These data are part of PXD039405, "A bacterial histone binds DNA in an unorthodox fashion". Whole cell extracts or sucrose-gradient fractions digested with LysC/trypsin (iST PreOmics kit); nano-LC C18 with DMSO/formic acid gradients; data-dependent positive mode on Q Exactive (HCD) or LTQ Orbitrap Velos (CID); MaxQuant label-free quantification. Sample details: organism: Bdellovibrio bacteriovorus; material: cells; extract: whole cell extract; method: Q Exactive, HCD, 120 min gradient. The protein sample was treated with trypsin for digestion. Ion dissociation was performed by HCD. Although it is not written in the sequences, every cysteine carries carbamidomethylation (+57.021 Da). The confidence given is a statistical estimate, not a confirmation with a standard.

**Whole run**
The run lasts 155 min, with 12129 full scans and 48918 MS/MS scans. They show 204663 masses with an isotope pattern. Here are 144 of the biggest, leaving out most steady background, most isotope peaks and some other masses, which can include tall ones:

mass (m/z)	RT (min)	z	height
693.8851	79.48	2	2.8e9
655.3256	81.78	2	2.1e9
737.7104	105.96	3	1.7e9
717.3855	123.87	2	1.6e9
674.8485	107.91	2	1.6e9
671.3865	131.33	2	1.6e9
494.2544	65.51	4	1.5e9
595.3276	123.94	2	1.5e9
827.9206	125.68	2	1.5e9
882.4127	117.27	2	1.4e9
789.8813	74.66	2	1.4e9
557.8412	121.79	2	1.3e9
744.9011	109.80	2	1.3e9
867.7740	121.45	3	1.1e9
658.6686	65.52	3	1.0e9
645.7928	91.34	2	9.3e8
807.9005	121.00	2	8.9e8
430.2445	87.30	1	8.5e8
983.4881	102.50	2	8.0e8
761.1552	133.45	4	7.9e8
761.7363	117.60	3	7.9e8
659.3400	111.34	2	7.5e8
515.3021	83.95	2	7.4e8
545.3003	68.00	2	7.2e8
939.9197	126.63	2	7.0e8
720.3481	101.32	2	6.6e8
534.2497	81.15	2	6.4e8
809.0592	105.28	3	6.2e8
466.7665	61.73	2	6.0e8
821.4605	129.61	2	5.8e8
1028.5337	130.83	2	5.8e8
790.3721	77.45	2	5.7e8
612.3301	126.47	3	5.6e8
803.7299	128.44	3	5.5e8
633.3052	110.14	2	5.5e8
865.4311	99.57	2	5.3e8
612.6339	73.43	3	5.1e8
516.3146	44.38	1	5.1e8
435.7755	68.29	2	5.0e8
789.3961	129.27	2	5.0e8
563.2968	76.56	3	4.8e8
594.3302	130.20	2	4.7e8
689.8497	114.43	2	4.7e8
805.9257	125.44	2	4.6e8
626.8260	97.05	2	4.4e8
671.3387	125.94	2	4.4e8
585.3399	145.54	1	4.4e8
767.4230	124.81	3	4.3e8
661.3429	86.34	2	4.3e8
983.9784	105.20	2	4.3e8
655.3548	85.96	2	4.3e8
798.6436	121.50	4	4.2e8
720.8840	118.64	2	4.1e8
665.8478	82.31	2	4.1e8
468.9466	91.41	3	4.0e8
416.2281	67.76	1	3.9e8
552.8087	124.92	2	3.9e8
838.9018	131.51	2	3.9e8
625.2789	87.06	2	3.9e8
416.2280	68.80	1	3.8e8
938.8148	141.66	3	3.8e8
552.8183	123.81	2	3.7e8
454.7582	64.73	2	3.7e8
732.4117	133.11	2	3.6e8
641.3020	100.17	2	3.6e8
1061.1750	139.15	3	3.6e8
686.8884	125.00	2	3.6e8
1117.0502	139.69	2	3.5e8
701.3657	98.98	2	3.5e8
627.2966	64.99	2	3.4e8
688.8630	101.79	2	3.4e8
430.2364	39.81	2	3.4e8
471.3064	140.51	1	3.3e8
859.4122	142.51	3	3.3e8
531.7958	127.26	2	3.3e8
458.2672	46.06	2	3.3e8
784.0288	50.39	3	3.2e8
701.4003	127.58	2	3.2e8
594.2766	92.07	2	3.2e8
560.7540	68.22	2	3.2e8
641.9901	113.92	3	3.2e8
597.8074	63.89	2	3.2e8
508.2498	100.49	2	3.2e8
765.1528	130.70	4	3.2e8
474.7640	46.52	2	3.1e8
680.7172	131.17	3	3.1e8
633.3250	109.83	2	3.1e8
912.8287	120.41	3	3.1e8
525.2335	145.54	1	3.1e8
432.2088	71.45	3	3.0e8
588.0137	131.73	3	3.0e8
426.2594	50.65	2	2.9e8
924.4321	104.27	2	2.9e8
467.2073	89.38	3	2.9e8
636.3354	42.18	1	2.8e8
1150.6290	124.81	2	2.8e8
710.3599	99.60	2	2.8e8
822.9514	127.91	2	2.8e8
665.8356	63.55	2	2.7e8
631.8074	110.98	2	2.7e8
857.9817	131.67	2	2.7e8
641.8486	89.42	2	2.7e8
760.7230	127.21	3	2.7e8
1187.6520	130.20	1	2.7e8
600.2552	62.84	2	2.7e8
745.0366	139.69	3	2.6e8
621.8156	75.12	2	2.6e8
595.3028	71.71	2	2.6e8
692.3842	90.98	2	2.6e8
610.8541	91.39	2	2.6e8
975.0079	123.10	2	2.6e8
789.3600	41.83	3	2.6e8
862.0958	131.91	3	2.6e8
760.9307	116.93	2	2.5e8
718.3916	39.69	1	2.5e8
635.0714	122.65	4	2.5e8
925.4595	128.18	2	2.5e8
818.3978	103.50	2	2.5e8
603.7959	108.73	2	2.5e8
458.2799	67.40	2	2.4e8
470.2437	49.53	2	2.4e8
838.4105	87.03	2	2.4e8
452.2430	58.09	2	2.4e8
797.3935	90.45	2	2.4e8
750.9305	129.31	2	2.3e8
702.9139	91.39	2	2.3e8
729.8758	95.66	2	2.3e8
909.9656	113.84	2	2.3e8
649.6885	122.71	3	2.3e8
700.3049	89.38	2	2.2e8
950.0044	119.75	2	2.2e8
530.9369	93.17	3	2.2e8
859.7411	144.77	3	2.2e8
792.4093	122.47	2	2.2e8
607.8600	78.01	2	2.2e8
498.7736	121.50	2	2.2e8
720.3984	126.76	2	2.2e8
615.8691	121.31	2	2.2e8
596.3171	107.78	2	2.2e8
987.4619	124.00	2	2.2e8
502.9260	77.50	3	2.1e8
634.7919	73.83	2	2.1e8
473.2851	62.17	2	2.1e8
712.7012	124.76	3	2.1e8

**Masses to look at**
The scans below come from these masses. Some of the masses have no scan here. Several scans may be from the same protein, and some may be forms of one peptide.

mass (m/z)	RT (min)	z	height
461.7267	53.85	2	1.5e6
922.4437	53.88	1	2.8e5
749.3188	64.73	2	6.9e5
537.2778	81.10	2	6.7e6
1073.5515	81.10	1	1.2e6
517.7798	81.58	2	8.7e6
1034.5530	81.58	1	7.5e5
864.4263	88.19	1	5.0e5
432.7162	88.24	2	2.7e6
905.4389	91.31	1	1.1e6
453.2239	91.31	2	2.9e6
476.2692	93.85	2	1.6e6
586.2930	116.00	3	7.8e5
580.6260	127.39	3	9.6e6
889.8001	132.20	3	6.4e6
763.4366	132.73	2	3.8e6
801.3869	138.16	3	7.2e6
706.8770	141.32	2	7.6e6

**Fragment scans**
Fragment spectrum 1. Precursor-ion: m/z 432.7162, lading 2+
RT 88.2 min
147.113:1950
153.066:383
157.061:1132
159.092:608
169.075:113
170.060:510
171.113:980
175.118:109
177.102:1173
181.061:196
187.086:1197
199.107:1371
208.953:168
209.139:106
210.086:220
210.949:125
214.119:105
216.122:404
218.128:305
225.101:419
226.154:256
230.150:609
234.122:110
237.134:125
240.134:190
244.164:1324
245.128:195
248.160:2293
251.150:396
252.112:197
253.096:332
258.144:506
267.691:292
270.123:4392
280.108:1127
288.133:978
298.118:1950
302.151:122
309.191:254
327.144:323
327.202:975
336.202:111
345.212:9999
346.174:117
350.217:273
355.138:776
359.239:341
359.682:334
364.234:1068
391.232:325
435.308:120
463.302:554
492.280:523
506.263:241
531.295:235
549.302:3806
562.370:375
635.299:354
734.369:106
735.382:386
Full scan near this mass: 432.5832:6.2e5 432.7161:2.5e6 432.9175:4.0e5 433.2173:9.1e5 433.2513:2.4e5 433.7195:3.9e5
Annotation: y1 = 147.113, y2 = 248.160, y3 = 345.212, y4 = 492.280, y5 = 549.302, y6 = 735.382, y2-H2O = 230.150, y3-H2O = 327.202, y5-H2O = 531.295, y6-NH3^2 = 359.682, b2-H2O = 298.118, b3-H2O = 355.138, a2 = 288.133, int. PT-CO = 171.113, int. PT = 199.107, int. FP = 245.128, int. GFP = 302.151, int. FPT = 346.174, immonium W = 159.092
ID: EWGFPTK
Confidence in the match: 0.99
Further peaks fit a co-eluting peptide: IIHVVVEDFPK (3+, m/z 432.58): y2 = 244.164, b3 = 364.234, y3 = 391.232, b4 = 463.302, y4 = 506.263, b5 = 562.370, y5 = 635.299, y6 = 734.369

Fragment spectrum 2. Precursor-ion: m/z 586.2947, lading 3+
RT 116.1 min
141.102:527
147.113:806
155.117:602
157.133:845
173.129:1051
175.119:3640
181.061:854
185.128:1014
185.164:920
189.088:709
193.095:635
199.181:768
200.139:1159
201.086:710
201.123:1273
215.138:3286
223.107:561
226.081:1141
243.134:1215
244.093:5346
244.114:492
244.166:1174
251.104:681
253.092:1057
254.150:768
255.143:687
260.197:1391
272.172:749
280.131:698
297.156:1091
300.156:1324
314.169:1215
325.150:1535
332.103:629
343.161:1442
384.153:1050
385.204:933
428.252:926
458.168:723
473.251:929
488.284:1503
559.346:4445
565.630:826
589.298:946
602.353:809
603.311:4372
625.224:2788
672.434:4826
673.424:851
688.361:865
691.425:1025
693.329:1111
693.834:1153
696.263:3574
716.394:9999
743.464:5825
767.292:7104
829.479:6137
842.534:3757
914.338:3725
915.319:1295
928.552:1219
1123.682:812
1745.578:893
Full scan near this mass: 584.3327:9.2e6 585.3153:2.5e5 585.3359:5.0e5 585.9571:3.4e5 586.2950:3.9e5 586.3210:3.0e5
Annotation: y1 = 147.113, y2 = 260.197, y5 = 559.346, y6 = 672.434, y7 = 743.464, y8 = 842.534, b2 = 253.092, b5 = 625.224, b6 = 696.263, b7 = 767.292, b7^2 = 384.153, b8 = 914.338, int. AEV = 300.156, int. LAE = 314.169
ID: DHENEAAM(ox)VALAEVLK with an M+1 precursor
Confidence in the match: 0.99

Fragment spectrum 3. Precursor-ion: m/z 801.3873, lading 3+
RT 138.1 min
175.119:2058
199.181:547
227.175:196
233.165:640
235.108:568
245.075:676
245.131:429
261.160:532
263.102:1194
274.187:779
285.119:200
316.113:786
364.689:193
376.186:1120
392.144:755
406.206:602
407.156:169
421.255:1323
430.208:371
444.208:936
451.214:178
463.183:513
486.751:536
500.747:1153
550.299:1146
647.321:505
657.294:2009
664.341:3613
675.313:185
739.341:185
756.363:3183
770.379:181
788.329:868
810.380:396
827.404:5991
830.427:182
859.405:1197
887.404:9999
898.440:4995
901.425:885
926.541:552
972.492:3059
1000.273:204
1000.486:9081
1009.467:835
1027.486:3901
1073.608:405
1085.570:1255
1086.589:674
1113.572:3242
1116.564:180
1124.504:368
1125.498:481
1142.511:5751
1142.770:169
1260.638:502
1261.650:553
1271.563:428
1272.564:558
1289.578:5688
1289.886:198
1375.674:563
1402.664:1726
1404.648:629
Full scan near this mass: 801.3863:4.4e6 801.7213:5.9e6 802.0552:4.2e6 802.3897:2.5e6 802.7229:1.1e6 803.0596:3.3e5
Annotation: y1 = 175.119, y2 = 274.187, y3 = 421.255, y4 = 550.299, y5 = 664.341, y6 = 827.404, y7 = 898.440, y8 = 1027.486, y9 = 1142.511, y10 = 1289.578, y11 = 1402.664, b6 = 657.294, b7 = 756.363, b8 = 887.404, b8^2 = 444.208, b9 = 1000.486, b9^2 = 500.747, b10 = 1113.572, b11 = 1260.638, b12 = 1375.674, y5-NH3 = 647.321, y6-NH3 = 810.380, y8-H2O = 1009.467, y9-H2O = 1124.504, y10-H2O = 1271.563, b7-NH3 = 739.341, a8 = 859.405, a9 = 972.492, a10 = 1085.570, int. II-CO = 199.181, int. II = 227.175, int. IF-CO = 233.165, int. AY = 235.108, int. DE = 245.075, int. MI = 245.131, int. IF = 261.160, int. FD = 263.102, int. DEA = 316.113, int. IFD = 376.186, int. FDE = 392.144, int. YNE = 407.156, int. FDEA = 463.183, y9-H2O isotope = 1125.498, b11 isotope = 1261.650, y10-H2O isotope = 1272.564
ID: VGNRDDVMIIFDEAYNEFVR
Confidence in the match: 0.99

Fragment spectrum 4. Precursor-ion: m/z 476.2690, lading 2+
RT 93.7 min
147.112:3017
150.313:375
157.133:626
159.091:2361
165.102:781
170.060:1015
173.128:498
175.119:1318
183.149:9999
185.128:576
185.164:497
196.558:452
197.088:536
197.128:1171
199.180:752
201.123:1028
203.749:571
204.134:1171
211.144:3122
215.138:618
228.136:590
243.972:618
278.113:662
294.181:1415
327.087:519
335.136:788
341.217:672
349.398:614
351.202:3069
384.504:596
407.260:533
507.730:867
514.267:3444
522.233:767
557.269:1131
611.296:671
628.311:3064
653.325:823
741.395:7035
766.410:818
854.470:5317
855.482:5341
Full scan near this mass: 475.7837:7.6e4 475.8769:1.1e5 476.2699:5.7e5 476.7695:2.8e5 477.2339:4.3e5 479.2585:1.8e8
Annotation: y1 = 147.112, y2 = 294.181, y3 = 351.202, y4 = 514.267, y5 = 628.311, y6 = 741.395, y7 = 854.470, b2 = 211.144, a2 = 183.149, int. LN = 228.136, int. NY = 278.113, int. NYG = 335.136, int. LLN = 341.217
ID: PLLNYGFK
Confidence in the match: 0.99

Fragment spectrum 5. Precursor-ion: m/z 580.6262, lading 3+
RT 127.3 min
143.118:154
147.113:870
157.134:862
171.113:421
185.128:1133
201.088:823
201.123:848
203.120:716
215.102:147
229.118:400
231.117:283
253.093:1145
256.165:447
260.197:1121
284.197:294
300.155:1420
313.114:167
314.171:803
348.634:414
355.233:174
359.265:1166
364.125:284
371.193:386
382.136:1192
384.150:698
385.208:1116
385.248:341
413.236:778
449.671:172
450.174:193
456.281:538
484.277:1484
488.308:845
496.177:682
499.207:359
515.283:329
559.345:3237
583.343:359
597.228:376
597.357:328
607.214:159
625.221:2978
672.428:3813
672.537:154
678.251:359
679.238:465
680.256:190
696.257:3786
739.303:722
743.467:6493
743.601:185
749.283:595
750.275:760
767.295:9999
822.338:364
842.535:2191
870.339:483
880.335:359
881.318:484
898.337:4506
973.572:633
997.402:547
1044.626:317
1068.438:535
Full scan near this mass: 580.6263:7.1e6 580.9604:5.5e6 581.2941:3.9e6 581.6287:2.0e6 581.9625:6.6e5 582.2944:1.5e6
Annotation: y1 = 147.113, y2 = 260.197, y3 = 359.265, y4 = 488.308, y5 = 559.345, y6 = 672.428, y7 = 743.467, y8 = 842.535, y9 = 973.572, b2 = 253.093, b3 = 382.136, b4 = 496.177, b5 = 625.221, b5^2 = 313.114, b6 = 696.257, b6^2 = 348.634, b7 = 767.295, b7^2 = 384.150, b8 = 898.337, b8^2 = 449.671, b9 = 997.402, b9^2 = 499.207, b10 = 1068.438, b3-H2O = 364.125, b5-H2O = 607.214, b6-H2O = 678.251, b6-NH3 = 679.238, b7-H2O = 749.283, b7-NH3 = 750.275, b8-NH3 = 881.318, a5 = 597.228, a7 = 739.303, a8 = 870.339, int. VA-CO = 143.118, int. AL-CO = 157.134, int. VA = 171.113, int. AL = 185.128, int. EA = 201.088, int. EV-CO = 201.123, int. MV-CO = 203.120, int. EV = 229.118, int. MV = 231.117, int. ALA = 256.165, int. VAL = 284.197, int. AEV = 300.155, int. LAE = 314.171, int. VALA = 355.233, int. ALAE = 385.208, int. LAEV = 413.236, b8^2 isotope = 450.174
ID: DHENEAAMVALAEVLK
Confidence in the match: 0.99

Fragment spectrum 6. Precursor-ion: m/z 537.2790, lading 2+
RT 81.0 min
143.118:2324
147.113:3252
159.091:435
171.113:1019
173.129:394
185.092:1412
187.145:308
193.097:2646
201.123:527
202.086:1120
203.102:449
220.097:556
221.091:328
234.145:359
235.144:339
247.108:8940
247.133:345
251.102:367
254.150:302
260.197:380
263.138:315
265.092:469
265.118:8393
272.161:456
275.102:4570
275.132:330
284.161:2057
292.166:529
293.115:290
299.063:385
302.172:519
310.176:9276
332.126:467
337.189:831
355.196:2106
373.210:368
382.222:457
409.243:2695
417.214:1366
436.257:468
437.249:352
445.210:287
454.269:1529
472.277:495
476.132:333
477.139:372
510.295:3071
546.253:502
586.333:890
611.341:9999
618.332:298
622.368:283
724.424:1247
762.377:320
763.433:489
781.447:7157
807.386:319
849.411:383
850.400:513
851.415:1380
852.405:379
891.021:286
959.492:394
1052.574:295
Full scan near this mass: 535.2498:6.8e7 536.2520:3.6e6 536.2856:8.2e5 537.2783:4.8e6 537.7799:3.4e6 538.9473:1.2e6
Annotation: y1 = 147.113, y2 = 310.176, y3 = 409.243, y4 = 510.295, y5 = 611.341, y6 = 724.424, y7 = 781.447, b2 = 293.115, y2-H2O = 292.166, y4-NH3^2 = 247.133, y7-H2O = 763.433, y7-H2O^2 = 382.222, b2-H2O = 275.102, b3-H2O = 332.126, b4-H2O = 445.210, b5-H2O = 546.253, a2 = 265.118, int. GL-CO = 143.118, int. GL = 171.113, int. TV-CO = 173.129, int. TT-H2O = 185.092, int. YG-CO = 193.097, int. TV = 201.123, int. TT = 203.102, int. YG = 221.091, int. VY-CO = 235.144, int. GLT-H2O = 254.150, int. VY = 263.138, int. GLT = 272.161, int. TTV-H2O = 284.161, int. TTV = 302.172, int. GLTT = 373.210
ID: EYGLTTVYK
Confidence in the match: 0.99

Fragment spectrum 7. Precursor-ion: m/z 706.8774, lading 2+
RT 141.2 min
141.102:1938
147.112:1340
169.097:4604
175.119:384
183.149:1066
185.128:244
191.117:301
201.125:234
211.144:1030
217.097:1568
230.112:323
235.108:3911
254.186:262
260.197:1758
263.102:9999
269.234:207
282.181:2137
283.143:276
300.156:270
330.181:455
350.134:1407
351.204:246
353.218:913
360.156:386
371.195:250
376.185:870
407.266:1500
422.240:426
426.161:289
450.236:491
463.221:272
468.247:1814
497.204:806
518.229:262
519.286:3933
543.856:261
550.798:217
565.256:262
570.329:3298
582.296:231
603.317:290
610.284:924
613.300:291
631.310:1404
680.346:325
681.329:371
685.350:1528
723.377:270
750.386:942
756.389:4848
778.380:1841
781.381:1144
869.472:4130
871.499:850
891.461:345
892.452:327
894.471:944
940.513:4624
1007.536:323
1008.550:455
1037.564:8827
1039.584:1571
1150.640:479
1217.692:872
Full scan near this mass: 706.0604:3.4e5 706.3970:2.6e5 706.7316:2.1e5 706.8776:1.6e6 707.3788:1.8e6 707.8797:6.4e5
Annotation: y1 = 147.112, y2 = 260.197, y3 = 407.266, y4 = 570.329, y5 = 685.350, y6 = 756.389, y7 = 869.472, y8 = 940.513, y9 = 1037.564, y9^2 = 519.286, y10 = 1150.640, b2 = 263.102, b3 = 376.185, a2 = 235.108, int. PA-CO = 141.102, int. PA = 169.097, int. LP-CO = 183.149, int. AI = 185.128, int. LP = 211.144, int. LPA = 282.181, int. IAD = 300.156, int. ADY = 350.134, int. PAIA = 353.218, int. AIAD = 371.195, int. IADY = 463.221, int. PAIAD = 468.247, int. ADYF = 497.204, int. PAIADY = 631.310
ID: FDLPAIADYFLK
Confidence in the match: 0.99

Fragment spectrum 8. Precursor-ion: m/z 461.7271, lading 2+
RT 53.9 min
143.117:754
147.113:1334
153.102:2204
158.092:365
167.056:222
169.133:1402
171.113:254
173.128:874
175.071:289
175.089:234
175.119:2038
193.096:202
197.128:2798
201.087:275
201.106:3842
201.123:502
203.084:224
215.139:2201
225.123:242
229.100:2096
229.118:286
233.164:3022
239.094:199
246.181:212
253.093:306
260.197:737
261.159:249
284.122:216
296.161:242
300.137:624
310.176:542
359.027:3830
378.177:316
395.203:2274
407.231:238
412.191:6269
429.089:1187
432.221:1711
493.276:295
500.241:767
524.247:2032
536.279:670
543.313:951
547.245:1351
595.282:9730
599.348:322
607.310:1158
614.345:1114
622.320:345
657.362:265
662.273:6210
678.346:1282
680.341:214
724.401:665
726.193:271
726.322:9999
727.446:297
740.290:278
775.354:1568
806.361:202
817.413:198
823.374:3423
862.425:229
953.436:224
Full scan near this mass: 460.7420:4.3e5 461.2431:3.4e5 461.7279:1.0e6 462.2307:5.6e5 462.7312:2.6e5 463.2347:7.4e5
Annotation: y1 = 175.119, y3 = 395.203, y4 = 524.247, y5 = 595.282, y6 = 726.322, y7 = 823.374, y7^2 = 412.191, b2 = 197.128, y1-NH3 = 158.092, y3-NH3 = 378.177, a2 = 169.133, int. MA-CO = 175.089, int. AE = 201.087, int. PM-CO = 201.106, int. MA = 203.084, int. PM = 229.100, int. PMA = 300.137
ID: VPMAEGYR
Confidence in the match: 0.99
Further peaks fit a co-eluting peptide: FLDDQER (2+, m/z 461.72): b2 = 261.159, y3 = 432.221, y4 = 547.245, y5 = 662.273, y6 = 775.354

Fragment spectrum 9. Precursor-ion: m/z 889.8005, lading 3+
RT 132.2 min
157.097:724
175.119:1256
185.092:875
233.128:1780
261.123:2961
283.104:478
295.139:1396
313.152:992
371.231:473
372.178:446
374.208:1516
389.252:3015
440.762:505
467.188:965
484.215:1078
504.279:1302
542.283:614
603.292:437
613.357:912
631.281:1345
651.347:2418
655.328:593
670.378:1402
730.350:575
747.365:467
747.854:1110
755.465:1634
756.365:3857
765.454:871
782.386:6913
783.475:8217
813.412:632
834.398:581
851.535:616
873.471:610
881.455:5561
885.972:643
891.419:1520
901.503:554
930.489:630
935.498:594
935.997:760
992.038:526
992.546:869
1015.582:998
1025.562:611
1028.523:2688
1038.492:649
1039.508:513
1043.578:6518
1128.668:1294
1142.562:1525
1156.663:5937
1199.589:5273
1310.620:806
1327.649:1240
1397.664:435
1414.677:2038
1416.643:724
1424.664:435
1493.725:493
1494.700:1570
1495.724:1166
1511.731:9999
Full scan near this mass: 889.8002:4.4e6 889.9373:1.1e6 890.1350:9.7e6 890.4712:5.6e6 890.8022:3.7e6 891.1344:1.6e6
Annotation: y1 = 175.119, y3 = 389.252, y4 = 504.279, y5 = 651.347, y6 = 782.386, y7 = 881.455, y8 = 1028.523, y9 = 1142.562, y10 = 1199.589, y11 = 1327.649, y12 = 1414.677, y13 = 1511.731, y13^2 = 756.365, b3 = 371.231, b5 = 613.357, b6 = 670.378, b8^2 = 440.762, b9 = 1043.578, b10 = 1156.663, y11-NH3 = 1310.620, y11-H2O^2 = 655.328, y12-NH3 = 1397.664, y13-H2O = 1493.725, y13-NH3 = 1494.700, y13-H2O^2 = 747.365, y13-NH3^2 = 747.854, b7-H2O = 765.454, b9-H2O = 1025.562, a9 = 1015.582, a10 = 1128.668, int. PS-CO = 157.097, int. PS = 185.092, int. PY-CO = 233.128, int. PY = 261.123, int. PSQ-H2O = 295.139, int. PSQ = 313.152, int. LEE = 372.178, int. LPY = 374.208, int. PSQGN = 484.215, int. PSQGNF = 631.281
ID: KLEELGLPYIPSQGNFVMFDTLR
Confidence in the match: 0.99

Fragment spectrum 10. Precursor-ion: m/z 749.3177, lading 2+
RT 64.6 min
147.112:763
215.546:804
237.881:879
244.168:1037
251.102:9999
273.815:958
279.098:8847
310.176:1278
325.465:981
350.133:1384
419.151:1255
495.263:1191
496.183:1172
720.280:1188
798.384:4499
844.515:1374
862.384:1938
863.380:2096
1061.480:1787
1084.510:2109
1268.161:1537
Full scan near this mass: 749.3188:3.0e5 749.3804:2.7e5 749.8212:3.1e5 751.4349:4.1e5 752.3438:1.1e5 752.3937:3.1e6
Annotation: y1 = 147.112, y2 = 310.176, y4 = 495.263, y7 = 862.384, y9 = 1061.480, b2 = 279.098, b3 = 350.133, y10-CH4SO = 1084.510, b4-H2O = 419.151, a2 = 251.102, int. QGYM(ox) = 496.183, y7 isotope = 863.380
ID: DYASAQGYM(ox)GQYK
Confidence in the match: 0.99

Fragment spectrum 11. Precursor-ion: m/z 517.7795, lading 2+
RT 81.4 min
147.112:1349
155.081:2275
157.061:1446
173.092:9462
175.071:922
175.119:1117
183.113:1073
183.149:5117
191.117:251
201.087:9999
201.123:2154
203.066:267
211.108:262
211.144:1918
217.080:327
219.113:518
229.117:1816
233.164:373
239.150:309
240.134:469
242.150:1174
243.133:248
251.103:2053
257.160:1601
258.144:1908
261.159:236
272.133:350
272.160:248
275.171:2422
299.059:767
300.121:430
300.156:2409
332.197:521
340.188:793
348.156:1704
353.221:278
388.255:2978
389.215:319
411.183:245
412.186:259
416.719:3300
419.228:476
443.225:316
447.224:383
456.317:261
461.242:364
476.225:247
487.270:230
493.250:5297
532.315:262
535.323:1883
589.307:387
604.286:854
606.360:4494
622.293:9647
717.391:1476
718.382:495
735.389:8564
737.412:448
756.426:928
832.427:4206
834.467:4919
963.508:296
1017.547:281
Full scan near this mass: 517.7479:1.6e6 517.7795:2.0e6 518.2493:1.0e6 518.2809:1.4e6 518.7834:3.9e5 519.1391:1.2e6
Annotation: y1 = 147.112, y2 = 275.171, y3 = 388.255, y4 = 535.323, y5 = 606.360, y7 = 834.467, y8 = 963.508, b2 = 201.087, b3 = 300.156, y2-H2O = 257.160, y2-NH3 = 258.144, y6-H2O = 717.391, y6-NH3 = 718.382, b4-H2O = 411.183, a2 = 173.092, a3 = 272.160, int. AF-CO = 191.117, int. EV-CO = 201.123, int. EV-H2O = 211.108, int. AF = 219.113, int. EV = 229.117, int. FL-CO = 233.164, int. LQ = 242.150, int. FL = 261.159, int. AFL = 332.197, int. EAF = 348.156, int. FLQ = 389.215, int. VEAF = 447.224, int. EAFL = 461.242
ID: AEVEAFLQK
Confidence in the match: 0.99

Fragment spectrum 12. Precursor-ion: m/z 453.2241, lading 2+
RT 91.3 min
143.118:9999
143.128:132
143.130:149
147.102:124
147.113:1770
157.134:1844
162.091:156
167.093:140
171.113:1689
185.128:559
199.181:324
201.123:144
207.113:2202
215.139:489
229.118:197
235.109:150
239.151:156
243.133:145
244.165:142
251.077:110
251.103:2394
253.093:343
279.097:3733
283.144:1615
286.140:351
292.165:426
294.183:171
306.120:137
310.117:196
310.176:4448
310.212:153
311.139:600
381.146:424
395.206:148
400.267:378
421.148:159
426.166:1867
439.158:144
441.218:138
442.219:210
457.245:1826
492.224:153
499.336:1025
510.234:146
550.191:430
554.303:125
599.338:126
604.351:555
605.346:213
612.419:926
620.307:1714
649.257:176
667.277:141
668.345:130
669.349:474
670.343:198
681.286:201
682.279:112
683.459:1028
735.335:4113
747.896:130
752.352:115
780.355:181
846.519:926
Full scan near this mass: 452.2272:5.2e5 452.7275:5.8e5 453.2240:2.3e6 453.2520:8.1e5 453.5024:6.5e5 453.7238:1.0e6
Annotation: y1 = 147.113, y2 = 310.176, y3 = 457.245, y4 = 620.307, y5 = 735.335, b2 = 171.113, b3 = 286.140, y2-H2O = 292.165, a2 = 143.118, int. LD-CO = 201.123, int. LD = 229.118, int. DY-CO = 251.103, int. DY = 279.097, int. YF-CO = 283.144, int. YF = 311.139, int. DYF = 426.166
ID: GLDYFYK
Confidence in the match: 0.99
Further peaks fit a co-eluting peptide: ALLEEGHDVYALVRPK (4+, m/z 453.25): b2 = 185.128, y2 = 244.165, y3 = 400.267, y4 = 499.336, y5 = 612.419, y6 = 683.459, y7 = 846.519

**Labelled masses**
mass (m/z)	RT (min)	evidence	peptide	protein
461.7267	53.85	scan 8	VPMAEGYR	hisC
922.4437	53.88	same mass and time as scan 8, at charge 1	VPMAEGYR	hisC
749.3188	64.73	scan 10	DYASAQGYM(ox)GQYK	hisC
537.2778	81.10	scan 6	EYGLTTVYK	hisC
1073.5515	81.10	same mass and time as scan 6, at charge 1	EYGLTTVYK	hisC
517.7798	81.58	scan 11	AEVEAFLQK	hisC
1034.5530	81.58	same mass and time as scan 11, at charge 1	AEVEAFLQK	hisC
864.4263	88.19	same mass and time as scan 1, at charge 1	EWGFPTK	hisC
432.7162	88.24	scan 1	EWGFPTK	hisC
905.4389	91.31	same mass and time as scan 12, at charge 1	GLDYFYK	hisC
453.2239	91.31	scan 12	GLDYFYK	hisC
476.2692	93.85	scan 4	PLLNYGFK	hisC
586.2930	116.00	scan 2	DHENEAAM(ox)VALAEVLK with an M+1 precursor	hisC
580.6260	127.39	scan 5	DHENEAAMVALAEVLK	hisC
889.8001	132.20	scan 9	KLEELGLPYIPSQGNFVMFDTLR	hisC
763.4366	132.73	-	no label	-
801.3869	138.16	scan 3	VGNRDDVMIIFDEAYNEFVR	hisC
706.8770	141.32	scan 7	FDLPAIADYFLK	hisC

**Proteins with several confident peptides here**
- Scans 1, 2, 3, 4, 5, 6, 7, 8, 9, 10, 11 and 12: 11 peptides of Histidinol-phosphate aminotransferase (hisC, P60998). These scans cover residues 25-33, 76-82, 132-151, 176-204, 207-219, 288-317, 335-342 and 352-367 of its 372 residues.